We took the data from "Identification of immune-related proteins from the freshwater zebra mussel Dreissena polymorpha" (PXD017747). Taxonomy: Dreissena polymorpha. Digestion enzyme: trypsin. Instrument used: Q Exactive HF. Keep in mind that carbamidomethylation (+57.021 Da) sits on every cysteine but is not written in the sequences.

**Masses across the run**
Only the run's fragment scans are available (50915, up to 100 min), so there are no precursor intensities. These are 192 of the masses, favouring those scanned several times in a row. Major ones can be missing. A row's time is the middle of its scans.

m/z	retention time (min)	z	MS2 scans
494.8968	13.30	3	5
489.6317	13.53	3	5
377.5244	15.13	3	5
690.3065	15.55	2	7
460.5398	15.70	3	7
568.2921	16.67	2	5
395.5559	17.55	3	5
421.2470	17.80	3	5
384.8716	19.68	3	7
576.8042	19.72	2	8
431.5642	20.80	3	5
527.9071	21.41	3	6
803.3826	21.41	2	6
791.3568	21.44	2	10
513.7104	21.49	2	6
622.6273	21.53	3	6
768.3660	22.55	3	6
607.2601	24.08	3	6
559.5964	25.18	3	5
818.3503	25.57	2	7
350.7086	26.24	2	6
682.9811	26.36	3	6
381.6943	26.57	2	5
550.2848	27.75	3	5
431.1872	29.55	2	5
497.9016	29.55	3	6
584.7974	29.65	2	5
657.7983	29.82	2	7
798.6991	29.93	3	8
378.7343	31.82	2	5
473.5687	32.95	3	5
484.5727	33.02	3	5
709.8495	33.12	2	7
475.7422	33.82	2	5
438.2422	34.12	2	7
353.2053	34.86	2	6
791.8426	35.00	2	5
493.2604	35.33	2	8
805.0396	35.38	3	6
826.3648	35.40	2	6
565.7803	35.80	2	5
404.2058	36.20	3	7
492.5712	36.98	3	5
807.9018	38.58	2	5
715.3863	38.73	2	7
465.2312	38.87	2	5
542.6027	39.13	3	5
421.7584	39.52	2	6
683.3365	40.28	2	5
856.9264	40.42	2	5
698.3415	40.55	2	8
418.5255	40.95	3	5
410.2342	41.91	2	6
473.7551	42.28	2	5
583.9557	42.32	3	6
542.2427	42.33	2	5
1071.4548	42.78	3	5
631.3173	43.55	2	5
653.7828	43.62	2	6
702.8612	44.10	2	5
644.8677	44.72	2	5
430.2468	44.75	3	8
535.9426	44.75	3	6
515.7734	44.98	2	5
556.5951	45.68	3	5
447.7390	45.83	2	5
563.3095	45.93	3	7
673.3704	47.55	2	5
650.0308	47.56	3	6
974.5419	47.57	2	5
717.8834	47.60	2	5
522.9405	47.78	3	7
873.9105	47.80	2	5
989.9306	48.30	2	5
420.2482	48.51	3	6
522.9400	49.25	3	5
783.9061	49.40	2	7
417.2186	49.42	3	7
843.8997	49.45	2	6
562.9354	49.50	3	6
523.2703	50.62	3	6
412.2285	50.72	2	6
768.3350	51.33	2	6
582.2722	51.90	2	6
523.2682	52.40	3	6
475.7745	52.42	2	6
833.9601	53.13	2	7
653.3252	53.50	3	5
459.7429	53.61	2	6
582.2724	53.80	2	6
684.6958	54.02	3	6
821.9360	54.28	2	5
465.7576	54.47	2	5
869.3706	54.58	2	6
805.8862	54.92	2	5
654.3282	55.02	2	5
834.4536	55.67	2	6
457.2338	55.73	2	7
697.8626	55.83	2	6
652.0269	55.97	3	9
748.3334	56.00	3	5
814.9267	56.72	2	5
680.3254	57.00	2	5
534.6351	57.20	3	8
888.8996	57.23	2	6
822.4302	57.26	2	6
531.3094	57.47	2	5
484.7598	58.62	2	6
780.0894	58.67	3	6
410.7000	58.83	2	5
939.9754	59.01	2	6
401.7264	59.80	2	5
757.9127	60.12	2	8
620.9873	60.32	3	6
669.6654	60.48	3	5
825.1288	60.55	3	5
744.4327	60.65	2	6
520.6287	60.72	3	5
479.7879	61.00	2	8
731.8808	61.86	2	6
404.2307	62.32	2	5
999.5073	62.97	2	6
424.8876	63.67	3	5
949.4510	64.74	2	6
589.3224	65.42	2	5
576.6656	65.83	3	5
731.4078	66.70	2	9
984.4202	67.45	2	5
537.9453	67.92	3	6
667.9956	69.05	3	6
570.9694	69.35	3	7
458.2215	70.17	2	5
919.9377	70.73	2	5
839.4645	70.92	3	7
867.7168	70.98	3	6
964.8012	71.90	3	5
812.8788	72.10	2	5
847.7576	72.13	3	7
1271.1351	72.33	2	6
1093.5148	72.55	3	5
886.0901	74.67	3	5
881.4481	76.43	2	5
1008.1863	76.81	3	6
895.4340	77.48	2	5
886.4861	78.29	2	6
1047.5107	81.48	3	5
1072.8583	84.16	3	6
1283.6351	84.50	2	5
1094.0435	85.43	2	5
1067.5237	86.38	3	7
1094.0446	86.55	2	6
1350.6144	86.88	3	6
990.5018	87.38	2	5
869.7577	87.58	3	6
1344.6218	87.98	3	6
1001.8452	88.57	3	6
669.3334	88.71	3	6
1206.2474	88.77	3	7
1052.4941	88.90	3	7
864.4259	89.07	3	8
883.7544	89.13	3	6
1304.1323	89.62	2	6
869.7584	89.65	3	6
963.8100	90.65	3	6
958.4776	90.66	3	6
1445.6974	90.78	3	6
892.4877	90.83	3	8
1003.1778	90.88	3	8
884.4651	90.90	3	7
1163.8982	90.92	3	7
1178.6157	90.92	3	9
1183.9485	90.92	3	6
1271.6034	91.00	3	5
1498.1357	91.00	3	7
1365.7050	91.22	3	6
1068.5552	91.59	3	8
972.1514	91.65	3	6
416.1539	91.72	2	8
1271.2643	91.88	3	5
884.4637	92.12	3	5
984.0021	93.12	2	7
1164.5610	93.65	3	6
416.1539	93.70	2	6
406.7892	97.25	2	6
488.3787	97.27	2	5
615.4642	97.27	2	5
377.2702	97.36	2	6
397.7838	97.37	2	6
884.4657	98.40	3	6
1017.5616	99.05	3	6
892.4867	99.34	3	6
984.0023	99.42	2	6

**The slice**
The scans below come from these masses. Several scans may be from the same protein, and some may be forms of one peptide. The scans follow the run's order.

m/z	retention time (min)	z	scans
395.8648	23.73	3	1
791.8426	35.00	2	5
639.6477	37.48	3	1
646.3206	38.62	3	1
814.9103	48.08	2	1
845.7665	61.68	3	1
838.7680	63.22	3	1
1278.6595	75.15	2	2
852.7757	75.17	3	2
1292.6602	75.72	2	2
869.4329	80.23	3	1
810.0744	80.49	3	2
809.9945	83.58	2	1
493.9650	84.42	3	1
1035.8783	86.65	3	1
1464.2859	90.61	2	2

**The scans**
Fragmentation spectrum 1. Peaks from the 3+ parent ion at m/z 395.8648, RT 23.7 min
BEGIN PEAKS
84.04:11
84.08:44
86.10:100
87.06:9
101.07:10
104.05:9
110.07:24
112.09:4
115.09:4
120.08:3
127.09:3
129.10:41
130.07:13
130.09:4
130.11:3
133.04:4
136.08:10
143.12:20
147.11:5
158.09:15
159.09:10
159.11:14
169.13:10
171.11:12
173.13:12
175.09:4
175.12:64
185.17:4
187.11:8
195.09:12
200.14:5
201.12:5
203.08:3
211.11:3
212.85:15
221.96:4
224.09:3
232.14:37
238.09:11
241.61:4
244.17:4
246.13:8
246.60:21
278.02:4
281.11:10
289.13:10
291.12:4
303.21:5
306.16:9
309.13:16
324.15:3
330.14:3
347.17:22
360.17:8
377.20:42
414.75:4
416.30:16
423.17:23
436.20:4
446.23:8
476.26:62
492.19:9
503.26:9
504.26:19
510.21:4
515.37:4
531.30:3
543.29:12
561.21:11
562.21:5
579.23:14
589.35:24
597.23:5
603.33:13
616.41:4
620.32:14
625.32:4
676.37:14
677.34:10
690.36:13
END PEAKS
Ions assigned: 175.12 is y1, 306.16 is y2, 377.20 is y3, 476.26 is y4, 589.35 is y5, 195.09 is b2, 309.13 is b3, 423.17 is b4, 510.21 is b5, 597.23 is b6, 158.09 is y1-17, 289.13 is y2-17, 360.17 is y3-17, 291.12 is b3-18, 203.08 is b4-18(2+), 492.19 is b5-18, 246.60 is b5-18(2+), 579.23 is b6-18, 143.12 is int(VA-28), 171.11 is int(VA), 173.13 is int(SL-28), 201.12 is int(SL), 86.10 is imm(L/I), 87.06 is imm(N), 104.05 is imm(M), 110.07 is imm(H), 112.09 is imm(R-17)
Leading candidate: HGNNSSLVAMR
Assignment confidence: 99%
Alternatives: n/a
Source protein: Profilin (DPMN_138957, A0A9D4G4V5)

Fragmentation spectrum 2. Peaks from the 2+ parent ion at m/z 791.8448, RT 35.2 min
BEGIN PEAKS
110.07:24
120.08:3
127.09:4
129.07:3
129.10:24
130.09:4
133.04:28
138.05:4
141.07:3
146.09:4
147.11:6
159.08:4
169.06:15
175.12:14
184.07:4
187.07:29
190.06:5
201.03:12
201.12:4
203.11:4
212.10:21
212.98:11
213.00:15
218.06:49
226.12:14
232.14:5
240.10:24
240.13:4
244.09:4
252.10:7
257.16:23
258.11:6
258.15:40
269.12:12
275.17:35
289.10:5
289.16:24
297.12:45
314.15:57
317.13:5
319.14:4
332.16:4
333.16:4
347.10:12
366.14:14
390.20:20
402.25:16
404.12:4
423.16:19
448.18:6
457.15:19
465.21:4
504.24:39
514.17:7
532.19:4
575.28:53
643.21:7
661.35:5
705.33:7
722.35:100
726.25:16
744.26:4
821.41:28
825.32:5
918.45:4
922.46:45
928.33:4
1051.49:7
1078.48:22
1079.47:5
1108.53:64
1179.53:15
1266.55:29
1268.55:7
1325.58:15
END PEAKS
Ions assigned: 147.11 is y1, 275.17 is y2, 390.20 is y3, 504.24 is y4, 575.28 is y5, 722.35 is y6, 821.41 is y7, 922.46 is y8, 1051.49 is y9, 1108.53 is y10, 1268.55 is y11, 1325.58 is y12, 187.07 is b2, 258.11 is b3, 532.19 is b6, 129.10 is y1-18, 130.09 is y1-17, 257.16 is y2-18, 258.15 is y2-17, 705.33 is y6-17, 169.06 is b2-18, 240.10 is b3-18, 297.12 is b4-18, 457.15 is b5-18, 514.17 is b6-18, 643.21 is b7-18, 744.26 is b8-18, 159.08 is a2, 129.07 is int(GA), 201.12 is int(TV), 244.09 is int(DQ), 289.10 is int(AGC), 333.16 is int(FAN), 347.10 is int(CGE), 448.18 is int(FAND), 120.08 is imm(F), 133.04 is imm(C(cam))
Leading candidate: EGAGCGETVFANDQK
Assignment confidence: 99%
Alternatives: n/a
Source protein: Profilin (DPMN_138957, A0A9D4G4V5)
Probably co-isolated: GCVSTCQECVIGGR [z=2] - 175.12 is y1, 218.06 is b2, 232.14 is y2, 289.16 is y3, 317.13 is b3, 402.25 is y4, 661.35 is y6, 1078.48 is y9, 1179.53 is y10, 1266.55 is y11

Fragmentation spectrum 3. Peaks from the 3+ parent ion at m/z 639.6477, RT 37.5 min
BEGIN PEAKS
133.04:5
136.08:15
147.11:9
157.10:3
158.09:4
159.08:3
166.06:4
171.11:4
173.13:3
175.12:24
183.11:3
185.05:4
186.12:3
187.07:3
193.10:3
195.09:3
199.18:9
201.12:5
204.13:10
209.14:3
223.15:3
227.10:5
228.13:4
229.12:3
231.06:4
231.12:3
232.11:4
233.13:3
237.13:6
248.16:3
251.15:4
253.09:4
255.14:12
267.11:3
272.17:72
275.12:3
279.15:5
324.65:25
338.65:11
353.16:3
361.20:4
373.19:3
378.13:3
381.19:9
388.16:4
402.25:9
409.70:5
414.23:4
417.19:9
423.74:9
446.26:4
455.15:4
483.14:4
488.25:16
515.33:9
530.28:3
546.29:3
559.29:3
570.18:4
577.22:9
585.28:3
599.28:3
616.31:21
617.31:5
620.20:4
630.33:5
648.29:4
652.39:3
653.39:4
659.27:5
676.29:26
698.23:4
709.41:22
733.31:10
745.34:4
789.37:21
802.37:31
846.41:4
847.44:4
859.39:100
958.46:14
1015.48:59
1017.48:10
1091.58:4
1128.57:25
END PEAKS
Ions assigned: 175.12 is y1, 272.17 is y2, 488.25 is y4, 616.31 is y5, 745.34 is y6, 802.37 is y7, 859.39 is y8, 958.46 is y9, 1015.48 is y10, 1128.57 is y11, 417.19 is b3, 577.22 is b4, 676.29 is b5, 338.65 is b5(2+), 789.37 is b6, 158.09 is y1-17, 255.14 is y2-17, 599.28 is y5-17, 659.27 is b5-17, 133.04 is a1, 157.10 is int(GV), 159.08 is int(GE-28), 171.11 is int(IG), 187.07 is int(GE), 227.10 is int(EP), 373.19 is int(CVI), 388.16 is int(QCV)
Leading candidate: CKQCVIIGVGGEQSEPR
Assignment confidence: 99%
Alternatives: n/a
Source protein: Profilin (DPMN_138957, A0A9D4G4V5)

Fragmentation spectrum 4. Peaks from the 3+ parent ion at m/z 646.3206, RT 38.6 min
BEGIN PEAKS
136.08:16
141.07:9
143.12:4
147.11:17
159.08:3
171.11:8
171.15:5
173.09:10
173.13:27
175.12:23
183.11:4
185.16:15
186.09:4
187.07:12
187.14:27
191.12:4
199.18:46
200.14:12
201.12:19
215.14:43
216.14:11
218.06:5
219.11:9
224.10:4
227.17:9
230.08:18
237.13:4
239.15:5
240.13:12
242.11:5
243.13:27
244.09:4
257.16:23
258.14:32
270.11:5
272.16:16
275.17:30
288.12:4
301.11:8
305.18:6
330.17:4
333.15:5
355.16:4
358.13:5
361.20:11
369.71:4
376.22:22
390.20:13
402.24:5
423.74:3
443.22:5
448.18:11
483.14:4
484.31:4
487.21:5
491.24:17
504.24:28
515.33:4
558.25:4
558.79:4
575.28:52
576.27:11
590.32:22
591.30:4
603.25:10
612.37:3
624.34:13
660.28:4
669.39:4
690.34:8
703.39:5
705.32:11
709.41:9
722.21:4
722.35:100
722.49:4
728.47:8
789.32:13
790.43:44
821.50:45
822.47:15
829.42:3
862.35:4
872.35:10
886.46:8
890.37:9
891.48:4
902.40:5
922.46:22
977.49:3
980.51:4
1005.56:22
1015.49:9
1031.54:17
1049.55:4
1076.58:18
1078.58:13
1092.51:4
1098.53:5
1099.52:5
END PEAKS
Compared with scan 2, this peptide measures about 354.26 Da heavier. Shared peaks include scan 2's y1, y2, y3, y4, y5, y6 and y8. Shifted by that mass: scan 2's b3 to 612.37 (b6 here).
Ions assigned: 147.11 is y1, 275.17 is y2, 390.20 is y3, 504.24 is y4, 575.28 is y5, 722.35 is y6, 922.46 is y8, 227.17 is b2, 484.31 is b4, 612.37 is b6, 669.39 is b7, 829.42 is b8, 1015.49 is b10, 257.16 is y2-18, 258.14 is y2-17, 487.21 is y4-17, 558.25 is y5-17, 705.32 is y6-17, 1098.53 is b11-18, 199.18 is a2, 186.09 is int(GAG), 270.11 is int(GET-18), 288.12 is int(GET), 301.11 is int(AND), 333.15 is int(FAN), 358.13 is int(NDQ), 448.18 is int(FAND)
Leading candidate: LLKEGAGCGETVFANDQK
Assignment confidence: 99%
Alternatives: n/a
Source protein: Profilin (DPMN_138957, A0A9D4G4V5)

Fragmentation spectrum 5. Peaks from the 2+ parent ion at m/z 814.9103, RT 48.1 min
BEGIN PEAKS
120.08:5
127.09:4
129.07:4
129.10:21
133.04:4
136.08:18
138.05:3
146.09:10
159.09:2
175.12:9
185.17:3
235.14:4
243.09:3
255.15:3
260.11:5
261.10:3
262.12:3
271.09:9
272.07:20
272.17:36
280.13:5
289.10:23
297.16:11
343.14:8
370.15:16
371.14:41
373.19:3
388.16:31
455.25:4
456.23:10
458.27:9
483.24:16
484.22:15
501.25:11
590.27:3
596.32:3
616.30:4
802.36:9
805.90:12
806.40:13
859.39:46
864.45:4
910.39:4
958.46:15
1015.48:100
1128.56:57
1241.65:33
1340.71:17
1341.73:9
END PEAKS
Relative to scan 3, this peptide measures about 288.12 Da lighter. Recurring here: scan 3's y1, y2, y5, y8, y9, y10 and y11. Moved by the same mass: that scan's b5 to 388.16 (b3 here), b6 to 501.25 (b4 here).
Ions assigned: 175.12 is y1, 272.17 is y2, 616.30 is y5, 859.39 is y8, 958.46 is y9, 1015.48 is y10, 1128.56 is y11, 1241.65 is y12, 1340.71 is y13, 289.10 is b2, 388.16 is b3, 501.25 is b4, 255.15 is y2-17, 271.09 is b2-18, 272.07 is b2-17, 370.15 is b3-18, 371.14 is b3-17, 483.24 is b4-18, 484.22 is b4-17, 596.32 is b5-18, 261.10 is a2, 805.90 is parent-18(2+), 806.40 is parent-17(2+), 260.11 is int(CV), 373.19 is int(CVI), 133.04 is imm(C(cam))
Leading candidate: QCVIIGVGGEQSEPR
Assignment confidence: 99%
Alternatives: n/a
Source protein: Profilin (DPMN_138957, A0A9D4G4V5)

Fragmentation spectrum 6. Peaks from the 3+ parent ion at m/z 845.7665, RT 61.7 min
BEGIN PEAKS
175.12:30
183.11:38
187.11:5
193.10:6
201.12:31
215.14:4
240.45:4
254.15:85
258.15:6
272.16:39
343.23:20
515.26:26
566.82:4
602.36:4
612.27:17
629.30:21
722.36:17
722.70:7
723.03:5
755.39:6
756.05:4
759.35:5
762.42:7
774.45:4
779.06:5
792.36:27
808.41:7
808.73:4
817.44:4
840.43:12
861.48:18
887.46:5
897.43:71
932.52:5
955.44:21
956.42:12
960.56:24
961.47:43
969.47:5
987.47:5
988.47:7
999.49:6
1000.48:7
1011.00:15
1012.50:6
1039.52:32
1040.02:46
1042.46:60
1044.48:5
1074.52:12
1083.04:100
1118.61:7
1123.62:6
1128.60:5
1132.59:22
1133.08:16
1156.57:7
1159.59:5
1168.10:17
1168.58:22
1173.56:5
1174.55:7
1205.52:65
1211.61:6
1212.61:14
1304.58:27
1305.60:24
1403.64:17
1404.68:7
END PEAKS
Ions assigned: nothing assigned
Leading candidate: none found

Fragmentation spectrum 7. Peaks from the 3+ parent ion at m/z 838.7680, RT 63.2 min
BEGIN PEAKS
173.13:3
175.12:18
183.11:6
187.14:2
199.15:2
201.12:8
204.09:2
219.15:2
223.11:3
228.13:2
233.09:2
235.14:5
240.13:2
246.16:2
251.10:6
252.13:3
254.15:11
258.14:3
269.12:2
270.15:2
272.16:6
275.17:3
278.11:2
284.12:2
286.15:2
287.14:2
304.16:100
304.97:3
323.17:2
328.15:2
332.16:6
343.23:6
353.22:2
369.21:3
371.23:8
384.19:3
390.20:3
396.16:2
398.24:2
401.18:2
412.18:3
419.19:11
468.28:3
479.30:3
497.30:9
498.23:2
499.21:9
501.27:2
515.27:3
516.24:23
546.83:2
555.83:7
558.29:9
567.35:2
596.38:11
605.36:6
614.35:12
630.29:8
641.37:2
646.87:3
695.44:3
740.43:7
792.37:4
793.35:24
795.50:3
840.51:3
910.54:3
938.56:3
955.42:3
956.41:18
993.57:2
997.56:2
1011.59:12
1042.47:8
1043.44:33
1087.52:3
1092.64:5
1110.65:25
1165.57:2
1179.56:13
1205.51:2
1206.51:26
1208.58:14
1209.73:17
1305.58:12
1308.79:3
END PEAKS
Ions assigned: 175.12 is y1, 304.16 is y2, 419.19 is y3, 516.24 is y4, 630.29 is y5, 793.35 is y6, 956.41 is y7, 1043.44 is y8, 1206.51 is y9, 1305.58 is y10, 201.12 is b2, 272.16 is b3, 371.23 is b4, 515.27 is b6, 614.35 is b7, 910.54 is b10, 1011.59 is b11, 1110.65 is b12, 555.83 is b12(2+), 1209.73 is b13, 605.36 is b13(2+), 1308.79 is b14, 286.15 is y2-18, 287.14 is y2-17, 401.18 is y3-18, 498.23 is y4-18, 499.21 is y4-17, 183.11 is b2-18, 254.15 is b3-18, 353.22 is b4-18, 993.57 is b11-18, 1092.64 is b12-18, 546.83 is b12-18(2+), 173.13 is a2, 343.23 is a4, 199.15 is int(VV), 223.11 is int(YS-28), 233.09 is int(YS-18), 240.13 is int(SAV-18), 251.10 is int(YS), 252.13 is int(PAT-18), 258.14 is int(SAV), 270.15 is int(PAT), 278.11 is int(YN), 369.21 is int(PATV), 398.24 is int(KPAT), 468.28 is int(PATVV), 567.35 is int(PATVVV)
Leading candidate: ISAVSGVKPATVVVYSYYNPN[+0.9840]ER
Assignment confidence: 99%
Alternatives: n/a
Source protein: Alpha-macroglobulin receptor-binding domain-containing protein (DPMN_108714, A0A9D4K9B6)

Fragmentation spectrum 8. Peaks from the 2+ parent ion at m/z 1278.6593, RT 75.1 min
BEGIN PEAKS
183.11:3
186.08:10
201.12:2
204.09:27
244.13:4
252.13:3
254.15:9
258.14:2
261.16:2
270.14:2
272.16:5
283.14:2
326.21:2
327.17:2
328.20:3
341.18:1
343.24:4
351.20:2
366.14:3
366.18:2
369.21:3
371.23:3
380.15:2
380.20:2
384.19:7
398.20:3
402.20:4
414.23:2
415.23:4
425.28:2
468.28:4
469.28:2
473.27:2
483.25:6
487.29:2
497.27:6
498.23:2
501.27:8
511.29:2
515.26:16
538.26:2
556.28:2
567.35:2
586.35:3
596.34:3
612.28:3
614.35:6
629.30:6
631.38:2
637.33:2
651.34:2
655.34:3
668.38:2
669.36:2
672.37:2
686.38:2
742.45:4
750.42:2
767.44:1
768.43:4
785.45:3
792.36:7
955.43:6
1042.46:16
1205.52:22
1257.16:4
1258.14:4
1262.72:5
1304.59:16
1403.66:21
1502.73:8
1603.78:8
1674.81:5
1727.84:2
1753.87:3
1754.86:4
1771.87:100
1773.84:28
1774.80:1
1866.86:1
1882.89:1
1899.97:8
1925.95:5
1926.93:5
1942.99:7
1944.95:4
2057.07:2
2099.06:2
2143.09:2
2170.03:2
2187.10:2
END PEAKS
Relative to scan 7, the neutral mass is about 42.02 Da heavier. Shared peaks include scan 7's b2, b3, b4 and b7.
Ions assigned: 515.26 is y4, 629.30 is y5, 792.36 is y6, 955.43 is y7, 1042.46 is y8, 1205.52 is y9, 1304.59 is y10, 1403.66 is y11, 1502.73 is y12, 1603.78 is y13, 1674.81 is y14, 1771.87 is y15, 1942.99 is y16, 2099.06 is y18, 201.12 is b2, 272.16 is b3, 371.23 is b4, 614.35 is b7, 785.45 is b8, 498.23 is y4-17, 612.28 is y5-17, 1753.87 is y15-18, 1754.86 is y15-17, 1925.95 is y16-17, 183.11 is b2-18, 254.15 is b3-18, 497.27 is b6-18, 596.34 is b7-18, 767.44 is b8-18, 768.43 is b8-17, 343.24 is a4, 586.35 is a7, 244.13 is int(VSG), 252.13 is int(PAT-18), 258.14 is int(SAV), 270.14 is int(PAT), 328.20 is int(GVK[+43.0058]), 369.21 is int(PATV), 415.23 is int(SGVK[+43.0058]), 468.28 is int(PATVV), 567.35 is int(PATVVV)
Leading candidate: ISAVSGVK[+43.0058]PATVVVYSYYNPNER
Assignment confidence: 90%
Alternatives: n/a
Source protein: Alpha-macroglobulin receptor-binding domain-containing protein (DPMN_108714, A0A9D4K9B6)

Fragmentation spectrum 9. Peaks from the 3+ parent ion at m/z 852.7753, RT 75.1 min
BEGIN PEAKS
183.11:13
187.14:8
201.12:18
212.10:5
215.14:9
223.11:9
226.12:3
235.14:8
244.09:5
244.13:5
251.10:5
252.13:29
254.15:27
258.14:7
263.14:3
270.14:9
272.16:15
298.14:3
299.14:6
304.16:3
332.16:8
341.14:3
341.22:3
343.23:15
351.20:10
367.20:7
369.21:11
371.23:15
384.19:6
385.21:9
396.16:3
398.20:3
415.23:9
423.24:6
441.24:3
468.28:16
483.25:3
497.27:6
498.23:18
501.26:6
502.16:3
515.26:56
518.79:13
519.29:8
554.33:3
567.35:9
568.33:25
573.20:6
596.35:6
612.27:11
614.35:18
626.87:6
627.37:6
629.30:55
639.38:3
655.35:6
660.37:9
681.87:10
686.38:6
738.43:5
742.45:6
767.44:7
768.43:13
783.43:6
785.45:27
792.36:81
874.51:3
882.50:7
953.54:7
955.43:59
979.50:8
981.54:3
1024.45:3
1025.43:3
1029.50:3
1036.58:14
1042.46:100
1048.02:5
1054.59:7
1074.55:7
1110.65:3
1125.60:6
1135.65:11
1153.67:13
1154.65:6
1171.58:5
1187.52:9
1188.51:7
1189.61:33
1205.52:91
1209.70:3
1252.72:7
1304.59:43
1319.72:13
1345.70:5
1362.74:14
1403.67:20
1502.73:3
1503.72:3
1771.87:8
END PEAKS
The same neutral mass as scan 8, at another charge and at about the same time. Shared peaks include that scan's y6, y7, y8, y9, y10, y11, y12 and y15.
Ions assigned: 304.16 is y2, 515.26 is y4, 629.30 is y5, 792.36 is y6, 955.43 is y7, 1042.46 is y8, 1205.52 is y9, 1304.59 is y10, 1403.67 is y11, 1502.73 is y12, 1771.87 is y15, 201.12 is b2, 272.16 is b3, 371.23 is b4, 614.35 is b7, 785.45 is b8, 882.50 is b9, 953.54 is b10, 1054.59 is b11, 1252.72 is b13, 626.87 is b13(2+), 498.23 is y4-17, 612.27 is y5-17, 1024.45 is y8-18, 1025.43 is y8-17, 1187.52 is y9-18, 183.11 is b2-18, 254.15 is b3-18, 767.44 is b8-18, 1036.58 is b11-18, 518.79 is b11-18(2+), 519.29 is b11-17(2+), 1135.65 is b12-18, 568.33 is b12-18(2+), 343.23 is a4, 212.10 is int(NP), 223.11 is int(YS-28), 226.12 is int(VSG-18), 235.14 is int(VY-28), 244.09 is int(NE), 244.13 is int(VSG), 251.10 is int(YS), 258.14 is int(SAV), 263.14 is int(VY), 341.14 is int(PNE), 369.21 is int(PATV), 415.23 is int(SGVK[+43.0058]), 441.24 is int(K[+43.0058]PAT), 468.28 is int(PATVV), 567.35 is int(PATVVV), 627.37 is b13(2+) 13C, 1503.72 is y12 13C
Leading candidate: ISAVSGVK[+43.0058]PATVVVYSYYNPNER
Assignment confidence: 90%
Alternatives: n/a
Source protein: Alpha-macroglobulin receptor-binding domain-containing protein (DPMN_108714, A0A9D4K9B6)

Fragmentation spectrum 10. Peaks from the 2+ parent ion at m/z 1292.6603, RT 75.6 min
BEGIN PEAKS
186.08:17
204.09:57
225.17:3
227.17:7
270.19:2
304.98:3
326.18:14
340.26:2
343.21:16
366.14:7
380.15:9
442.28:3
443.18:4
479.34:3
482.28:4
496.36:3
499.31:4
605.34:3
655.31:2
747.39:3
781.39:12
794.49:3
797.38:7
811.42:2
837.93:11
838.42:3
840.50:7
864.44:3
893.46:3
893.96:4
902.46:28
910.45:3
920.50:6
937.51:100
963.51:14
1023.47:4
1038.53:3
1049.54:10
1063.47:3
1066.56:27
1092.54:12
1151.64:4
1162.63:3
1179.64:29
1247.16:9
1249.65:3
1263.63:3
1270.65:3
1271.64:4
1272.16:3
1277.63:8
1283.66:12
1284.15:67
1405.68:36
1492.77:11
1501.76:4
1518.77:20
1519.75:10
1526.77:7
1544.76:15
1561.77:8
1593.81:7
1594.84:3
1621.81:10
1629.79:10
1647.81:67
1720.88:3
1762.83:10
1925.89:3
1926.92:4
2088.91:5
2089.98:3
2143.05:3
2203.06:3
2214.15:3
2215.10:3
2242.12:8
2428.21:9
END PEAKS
Ions assigned: 343.21 is y3, 442.28 is y4, 605.34 is y5, 864.44 is y7, 963.51 is y8, 1092.54 is y9, 1405.68 is y12, 1518.77 is y13, 1647.81 is y14, 1762.83 is y15, 1925.89 is y16, 2428.21 is y20, 270.19 is b2, 496.36 is b4, 937.51 is b7, 1066.56 is b8, 1179.64 is b9, 1492.77 is b12, 1621.81 is b13, 811.42 is b13(2+), 1720.88 is b14, 2143.05 is b17, 2242.12 is b18, 326.18 is y3-17, 1501.76 is y13-17, 1629.79 is y14-18, 479.34 is b4-17, 920.50 is b7-17, 1049.54 is b8-17, 1162.63 is b9-17, 1151.64 is a9, 1593.81 is a13, 1283.66 is parent-18(2+), 1284.15 is parent-17(2+), 227.17 is int(LI), 340.26 is int(LIL), 443.18 is int(PSEE)
Leading candidate: RLILYYDEIPSEEVCVYVPAR
Assignment confidence: 99%
Alternatives: n/a
Source protein: Alpha-macroglobulin receptor-binding domain-containing protein (DPMN_108714, A0A9D4K9B6)

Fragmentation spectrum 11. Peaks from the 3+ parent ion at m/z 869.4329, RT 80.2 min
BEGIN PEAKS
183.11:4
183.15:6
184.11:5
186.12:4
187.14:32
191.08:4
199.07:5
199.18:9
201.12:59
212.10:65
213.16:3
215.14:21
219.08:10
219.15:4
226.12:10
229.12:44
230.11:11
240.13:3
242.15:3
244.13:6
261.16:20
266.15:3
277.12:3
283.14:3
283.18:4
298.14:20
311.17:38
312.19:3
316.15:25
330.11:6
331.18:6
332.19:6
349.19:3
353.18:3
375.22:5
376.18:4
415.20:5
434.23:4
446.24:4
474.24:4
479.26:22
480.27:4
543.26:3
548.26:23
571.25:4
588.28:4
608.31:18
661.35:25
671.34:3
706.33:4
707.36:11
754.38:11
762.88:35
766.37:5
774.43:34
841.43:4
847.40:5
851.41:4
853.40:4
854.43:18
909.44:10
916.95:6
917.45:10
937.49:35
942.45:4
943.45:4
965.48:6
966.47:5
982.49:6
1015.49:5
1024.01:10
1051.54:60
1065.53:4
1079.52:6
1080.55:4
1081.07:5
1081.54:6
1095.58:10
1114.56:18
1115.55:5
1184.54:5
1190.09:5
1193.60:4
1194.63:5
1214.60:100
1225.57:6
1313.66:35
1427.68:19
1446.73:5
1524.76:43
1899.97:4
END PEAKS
Ions assigned: 261.16 is y2, 332.19 is y3, 479.26 is y4, 240.13 is y4(2+), 608.31 is y5, 707.36 is y6, 854.43 is y7, 982.49 is y8, 1095.58 is y9, 1194.63 is y10, 1446.73 is y12, 916.95 is y16(2+), 1024.01 is y18(2+), 1080.55 is y19(2+), 229.12 is b2, 316.15 is b3, 244.13 is y2-17, 965.48 is y8-17, 851.41 is y15-17(2+), 1015.49 is y18-17(2+), 298.14 is b3-18, 201.12 is a2, 376.18 is int(FVE), 917.45 is y16(2+) 13C
Leading candidate: VESMLTLNSANHDVLQFVEFANK
Assignment confidence: 99%
Alternatives: n/a
Source protein: Alpha-macroglobulin receptor-binding domain-containing protein (DPMN_108714, A0A9D4K9B6)
Probably co-isolated: TLPNVYNYLINCVR [z=2] - 215.14 is b2, 312.19 is b3, 548.26 is y4, 661.35 is y5, 774.43 is y6, 937.49 is y7, 1051.54 is y8, 1214.60 is y9, 1313.66 is y10, 1524.76 is y12

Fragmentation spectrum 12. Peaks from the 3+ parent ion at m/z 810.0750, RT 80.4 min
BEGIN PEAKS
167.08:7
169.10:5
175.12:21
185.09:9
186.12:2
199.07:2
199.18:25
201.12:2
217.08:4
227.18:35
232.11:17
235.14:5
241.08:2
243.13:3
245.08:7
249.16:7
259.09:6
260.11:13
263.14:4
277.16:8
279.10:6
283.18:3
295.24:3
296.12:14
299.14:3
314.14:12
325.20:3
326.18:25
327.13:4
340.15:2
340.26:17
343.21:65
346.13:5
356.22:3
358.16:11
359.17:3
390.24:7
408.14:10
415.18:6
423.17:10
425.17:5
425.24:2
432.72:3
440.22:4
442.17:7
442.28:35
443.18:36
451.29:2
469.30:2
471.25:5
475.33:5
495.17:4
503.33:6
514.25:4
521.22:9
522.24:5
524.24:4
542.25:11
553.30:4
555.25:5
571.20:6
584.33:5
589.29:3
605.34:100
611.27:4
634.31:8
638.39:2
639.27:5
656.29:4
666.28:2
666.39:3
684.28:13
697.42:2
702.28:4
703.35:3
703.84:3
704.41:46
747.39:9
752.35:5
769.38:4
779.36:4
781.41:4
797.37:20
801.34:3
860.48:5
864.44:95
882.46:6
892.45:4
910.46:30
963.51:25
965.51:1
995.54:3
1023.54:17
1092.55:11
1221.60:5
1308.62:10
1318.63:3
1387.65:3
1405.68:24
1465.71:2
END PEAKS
Against scan 10, the neutral mass is about 156.10 Da lighter. Recurring here: that scan's y3, y4, y5, y7, y8, y9 and y12. Moved by the same mass: scan 10's b4 to 340.26 (b3 here), b7 to 781.41 (b6 here), b8 to 910.46 (b7 here), b9 to 1023.54 (b8 here), b13 to 1465.71 (b12 here).
Ions assigned: 175.12 is y1, 343.21 is y3, 442.28 is y4, 605.34 is y5, 704.41 is y6, 864.44 is y7, 432.72 is y7(2+), 963.51 is y8, 1092.55 is y9, 1221.60 is y10, 1308.62 is y11, 1405.68 is y12, 227.18 is b2, 340.26 is b3, 503.33 is b4, 666.39 is b5, 781.41 is b6, 910.46 is b7, 1023.54 is b8, 1465.71 is b12, 325.20 is y3-18, 326.18 is y3-17, 892.45 is b7-18, 199.18 is a2, 475.33 is a4, 638.39 is a5, 882.46 is a7, 995.54 is a8, 167.08 is int(PS-18), 169.10 is int(PA), 185.09 is int(PS), 199.07 is int(SE-18), 217.08 is int(SE), 232.11 is int(VC-28), 235.14 is int(VY-28), 241.08 is int(EE-18), 243.13 is int(EI), 245.08 is int(DE), 249.16 is int(LY-28), 259.09 is int(EE), 260.11 is int(VC), 263.14 is int(VY), 277.16 is int(LY), 279.10 is int(YD), 296.12 is int(PSE-18), 299.14 is int(YY-28), 314.14 is int(PSE), 327.13 is int(YY), 340.15 is int(DEI-18), 346.13 is int(SEE), 358.16 is int(DEI), 390.24 is int(ILY), 408.14 is int(YDE), 423.17 is int(CVY), 440.22 is int(LYY), 443.18 is int(PSEE), 521.22 is int(YDEI), 522.24 is int(VCVY), 542.25 is int(PSEEV), 553.30 is int(ILYY), 555.25 is int(LYYD), 571.20 is int(YYDE), 702.28 is int(PSEEVC)
Leading candidate: LILYYDEIPSEEVCVYVPAR
Assignment confidence: 99%
Alternatives: n/a
Source protein: Alpha-macroglobulin receptor-binding domain-containing protein (DPMN_108714, A0A9D4K9B6)

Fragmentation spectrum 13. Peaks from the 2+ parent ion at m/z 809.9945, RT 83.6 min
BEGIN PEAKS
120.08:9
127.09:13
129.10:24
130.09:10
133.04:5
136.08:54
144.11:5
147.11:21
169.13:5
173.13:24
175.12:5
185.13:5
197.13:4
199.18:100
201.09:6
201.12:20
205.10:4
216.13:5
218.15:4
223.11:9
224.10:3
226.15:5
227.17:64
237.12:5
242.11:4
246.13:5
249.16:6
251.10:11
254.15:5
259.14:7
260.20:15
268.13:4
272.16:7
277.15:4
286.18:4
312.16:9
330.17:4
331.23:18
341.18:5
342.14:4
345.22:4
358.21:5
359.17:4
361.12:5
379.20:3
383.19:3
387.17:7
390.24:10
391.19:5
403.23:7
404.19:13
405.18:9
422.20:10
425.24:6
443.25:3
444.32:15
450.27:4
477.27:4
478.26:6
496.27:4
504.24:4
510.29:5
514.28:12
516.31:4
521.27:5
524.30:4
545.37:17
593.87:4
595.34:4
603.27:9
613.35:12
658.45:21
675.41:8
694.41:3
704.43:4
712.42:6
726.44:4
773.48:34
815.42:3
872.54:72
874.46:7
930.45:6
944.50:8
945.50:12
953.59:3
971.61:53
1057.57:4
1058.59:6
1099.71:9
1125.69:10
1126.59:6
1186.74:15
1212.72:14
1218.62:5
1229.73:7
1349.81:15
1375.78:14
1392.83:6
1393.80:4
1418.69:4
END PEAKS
Ions assigned: nothing assigned
Leading candidate: none found

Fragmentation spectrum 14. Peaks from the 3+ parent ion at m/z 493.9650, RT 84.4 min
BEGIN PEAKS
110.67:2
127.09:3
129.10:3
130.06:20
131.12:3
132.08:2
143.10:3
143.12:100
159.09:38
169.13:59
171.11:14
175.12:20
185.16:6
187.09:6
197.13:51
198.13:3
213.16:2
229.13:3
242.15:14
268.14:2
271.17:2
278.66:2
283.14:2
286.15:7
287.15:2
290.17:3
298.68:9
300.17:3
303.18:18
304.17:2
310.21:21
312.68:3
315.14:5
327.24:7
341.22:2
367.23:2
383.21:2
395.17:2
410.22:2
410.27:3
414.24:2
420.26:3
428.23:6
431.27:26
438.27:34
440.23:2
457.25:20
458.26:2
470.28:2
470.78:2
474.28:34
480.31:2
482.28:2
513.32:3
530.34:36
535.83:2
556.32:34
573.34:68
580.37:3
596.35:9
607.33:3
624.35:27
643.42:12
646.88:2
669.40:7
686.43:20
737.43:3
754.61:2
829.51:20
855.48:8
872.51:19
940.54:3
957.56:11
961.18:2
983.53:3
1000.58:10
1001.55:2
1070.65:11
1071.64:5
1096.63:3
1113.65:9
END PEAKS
Ions assigned: 175.12 is y1, 303.18 is y2, 474.28 is y3, 573.34 is y4, 686.43 is y5, 872.51 is y6, 1000.58 is y7, 1113.65 is y8, 171.11 is b2, 367.23 is b4, 480.31 is b5, 286.15 is y2-17, 457.25 is y3-17, 229.13 is y3-17(2+), 556.32 is y4-17, 278.66 is y4-17(2+), 669.40 is y5-17, 855.48 is y6-17, 983.53 is y7-17, 1096.63 is y8-17, 646.88 is y10-17(2+), 143.12 is a2, 169.13 is int(PV-28), 185.16 is int(VL-28), 197.13 is int(PV), 213.16 is int(VL), 242.15 is int(LQ), 271.17 is int(VK[+43.0058]), 287.15 is int(QW-28), 300.17 is int(WL), 310.21 is int(LPV), 315.14 is int(QW), 341.22 is int(VLQ), 428.23 is int(LQW), 438.27 is int(PVLQ), 624.35 is int(PVLQW), 737.43 is int(PVLQWL), 159.09 is imm(W), 198.13 is int(PV) 13C
Leading candidate: GLPVLQWLVK[+43.0058]QR
Assignment confidence: 90%
Alternatives: n/a
Source protein: Alpha-macroglobulin receptor-binding domain-containing protein (DPMN_108714, A0A9D4K9B6)

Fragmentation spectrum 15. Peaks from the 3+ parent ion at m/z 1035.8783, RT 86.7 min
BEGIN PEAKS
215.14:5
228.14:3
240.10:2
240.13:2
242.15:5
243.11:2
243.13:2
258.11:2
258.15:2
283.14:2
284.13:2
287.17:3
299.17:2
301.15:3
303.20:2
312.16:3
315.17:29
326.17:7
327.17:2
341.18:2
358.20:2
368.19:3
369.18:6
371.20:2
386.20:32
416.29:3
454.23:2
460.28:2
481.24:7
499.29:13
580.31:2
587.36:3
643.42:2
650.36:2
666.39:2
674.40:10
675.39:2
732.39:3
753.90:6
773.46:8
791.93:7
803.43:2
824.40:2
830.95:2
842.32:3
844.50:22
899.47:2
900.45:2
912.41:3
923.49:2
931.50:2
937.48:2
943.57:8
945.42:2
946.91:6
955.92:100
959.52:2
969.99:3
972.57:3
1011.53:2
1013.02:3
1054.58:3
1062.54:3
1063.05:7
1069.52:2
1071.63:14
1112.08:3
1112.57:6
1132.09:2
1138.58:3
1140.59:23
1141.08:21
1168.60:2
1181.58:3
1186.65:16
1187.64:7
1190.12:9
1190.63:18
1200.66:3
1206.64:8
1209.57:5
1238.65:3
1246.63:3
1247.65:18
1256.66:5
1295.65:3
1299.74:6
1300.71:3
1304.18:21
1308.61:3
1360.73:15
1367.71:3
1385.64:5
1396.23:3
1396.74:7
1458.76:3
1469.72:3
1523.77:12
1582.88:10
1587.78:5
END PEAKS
Ions assigned: 587.36 is y5, 674.40 is y6, 773.46 is y7, 844.50 is y8, 943.57 is y9, 1071.63 is y10, 1186.65 is y11, 1299.74 is y12, 650.36 is y12(2+), 1582.88 is y14, 791.93 is y14(2+), 1013.02 is y18(2+), 1062.54 is y19(2+), 1112.08 is y20(2+), 1140.59 is y21(2+), 1190.12 is y22(2+), 1247.65 is y23(2+), 1304.18 is y24(2+), 1360.73 is y25(2+), 1396.23 is y26(2+), 315.17 is b3, 386.20 is b4, 499.29 is b5, 1523.77 is b15, 1132.09 is y21-17(2+), 1238.65 is y23-18(2+), 368.19 is b4-18, 369.18 is b4-17, 287.17 is a3, 228.14 is int(NL), 240.13 is int(AVS-18), 258.15 is int(AVS), 299.17 is int(NLA), 1063.05 is y19(2+) 13C, 1190.63 is y22(2+) 13C
Leading candidate: SNLAIIDVGVVSGFEPWLDQVAVSGNLKR with a sodium ion in place of a proton (+21.982 Da); the site is not settled
Assignment confidence: 90%
Alternatives: n/a
Source protein: Alpha-macroglobulin receptor-binding domain-containing protein (DPMN_108714, A0A9D4K9B6)

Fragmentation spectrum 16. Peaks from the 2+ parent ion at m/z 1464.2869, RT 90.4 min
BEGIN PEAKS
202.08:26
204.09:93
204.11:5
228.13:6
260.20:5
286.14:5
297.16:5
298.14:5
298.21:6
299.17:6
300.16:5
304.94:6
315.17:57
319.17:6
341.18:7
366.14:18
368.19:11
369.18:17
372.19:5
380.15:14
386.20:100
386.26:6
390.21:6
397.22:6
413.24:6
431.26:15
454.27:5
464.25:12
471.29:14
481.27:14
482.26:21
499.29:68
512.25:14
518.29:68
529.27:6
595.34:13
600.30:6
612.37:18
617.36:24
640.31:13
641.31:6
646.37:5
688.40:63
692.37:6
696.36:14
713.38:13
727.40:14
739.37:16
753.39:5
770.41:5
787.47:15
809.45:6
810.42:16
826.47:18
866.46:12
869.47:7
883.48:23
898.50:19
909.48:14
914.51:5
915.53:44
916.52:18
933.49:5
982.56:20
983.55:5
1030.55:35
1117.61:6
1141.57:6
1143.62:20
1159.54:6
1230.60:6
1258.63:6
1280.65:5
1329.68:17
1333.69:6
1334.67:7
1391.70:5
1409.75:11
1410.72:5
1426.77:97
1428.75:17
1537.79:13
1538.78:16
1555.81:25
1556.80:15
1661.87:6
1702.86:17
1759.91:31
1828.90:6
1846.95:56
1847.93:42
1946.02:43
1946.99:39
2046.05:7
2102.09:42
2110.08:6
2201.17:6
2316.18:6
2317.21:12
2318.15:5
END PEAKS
Against scan 15, this peptide measures about 178.05 Da lighter. Shared peaks include scan 15's b3, b4 and b5.
Ions assigned: 260.20 is y2, 431.26 is y4, 518.29 is y5, 617.36 is y6, 688.40 is y7, 787.47 is y8, 915.53 is y9, 1030.55 is y10, 1426.77 is y13, 1555.81 is y14, 1702.86 is y15, 1759.91 is y16, 1846.95 is y17, 1946.02 is y18, 2102.09 is y20, 2201.17 is y21, 2316.18 is y22, 202.08 is b2, 315.17 is b3, 386.20 is b4, 499.29 is b5, 612.37 is b6, 727.40 is b7, 826.47 is b8, 883.48 is b9, 982.56 is b10, 898.50 is y9-17, 1409.75 is y13-17, 1537.79 is y14-18, 1538.78 is y14-17, 297.16 is b3-18, 298.14 is b3-17, 368.19 is b4-18, 369.18 is b4-17, 481.27 is b5-18, 482.26 is b5-17, 595.34 is b6-17, 809.45 is b8-17, 866.46 is b9-17, 228.13 is int(NL), 298.21 is int(LAI), 299.17 is int(NLA), 372.19 is int(SGNL), 397.22 is int(PWL), 413.24 is int(AIID), 512.25 is int(PWLD), 640.31 is int(PWLDQ), 739.37 is int(PWLDQV)
Leading candidate: SNLAIIDVGVVSGFEPWLDQVAVSGNLK
Assignment confidence: 98%
Alternatives: n/a
Source protein: Alpha-macroglobulin receptor-binding domain-containing protein (DPMN_108714, A0A9D4K9B6)

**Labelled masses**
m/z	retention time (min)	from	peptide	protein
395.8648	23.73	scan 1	HGNNSSLVAMR	Profilin (A0A9D4G4V5)
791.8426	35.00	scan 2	EGAGCGETVFANDQK	Profilin (A0A9D4G4V5)
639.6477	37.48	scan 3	CKQCVIIGVGGEQSEPR	Profilin (A0A9D4G4V5)
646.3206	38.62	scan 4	LLKEGAGCGETVFANDQK	Profilin (A0A9D4G4V5)
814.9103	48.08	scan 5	QCVIIGVGGEQSEPR	Profilin (A0A9D4G4V5)
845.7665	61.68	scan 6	no label	-
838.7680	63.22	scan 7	ISAVSGVKPATVVVYSYYNPN[+0.9840]ER	Alpha-macroglobulin receptor-binding domain-containing protein (A0A9D4K9B6)
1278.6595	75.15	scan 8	ISAVSGVK[+43.0058]PATVVVYSYYNPNER	Alpha-macroglobulin receptor-binding domain-containing protein (A0A9D4K9B6)
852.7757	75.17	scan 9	ISAVSGVK[+43.0058]PATVVVYSYYNPNER	Alpha-macroglobulin receptor-binding domain-containing protein (A0A9D4K9B6)
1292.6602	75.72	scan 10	RLILYYDEIPSEEVCVYVPAR	Alpha-macroglobulin receptor-binding domain-containing protein (A0A9D4K9B6)
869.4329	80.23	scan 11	VESMLTLNSANHDVLQFVEFANK	Alpha-macroglobulin receptor-binding domain-containing protein (A0A9D4K9B6)
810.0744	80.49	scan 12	LILYYDEIPSEEVCVYVPAR	Alpha-macroglobulin receptor-binding domain-containing protein (A0A9D4K9B6)
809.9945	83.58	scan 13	no label	-
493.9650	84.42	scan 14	GLPVLQWLVK[+43.0058]QR	Alpha-macroglobulin receptor-binding domain-containing protein (A0A9D4K9B6)
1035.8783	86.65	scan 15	SNLAIIDVGVVSGFEPWLDQVAVSGNLKR, carrying a sodium ion in place of a proton (+21.982 Da) at an undetermined site	Alpha-macroglobulin receptor-binding domain-containing protein (A0A9D4K9B6)
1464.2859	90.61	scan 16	SNLAIIDVGVVSGFEPWLDQVAVSGNLK	Alpha-macroglobulin receptor-binding domain-containing protein (A0A9D4K9B6)

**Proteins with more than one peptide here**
- Scans 1, 2, 3, 4 and 5: 5 peptides of Profilin (DPMN_138957, A0A9D4G4V5). These scans cover residues 51-68 and 85-112 of its 130 residues.
- Scans 7, 8, 9, 10, 11, 12, 14, 15 and 16: 7 peptides of Alpha-macroglobulin receptor-binding domain-containing protein (DPMN_108714, A0A9D4K9B6). These scans cover residues 73-84, 131-153, 215-243, 250-270 and 272-294 of its 332 residues.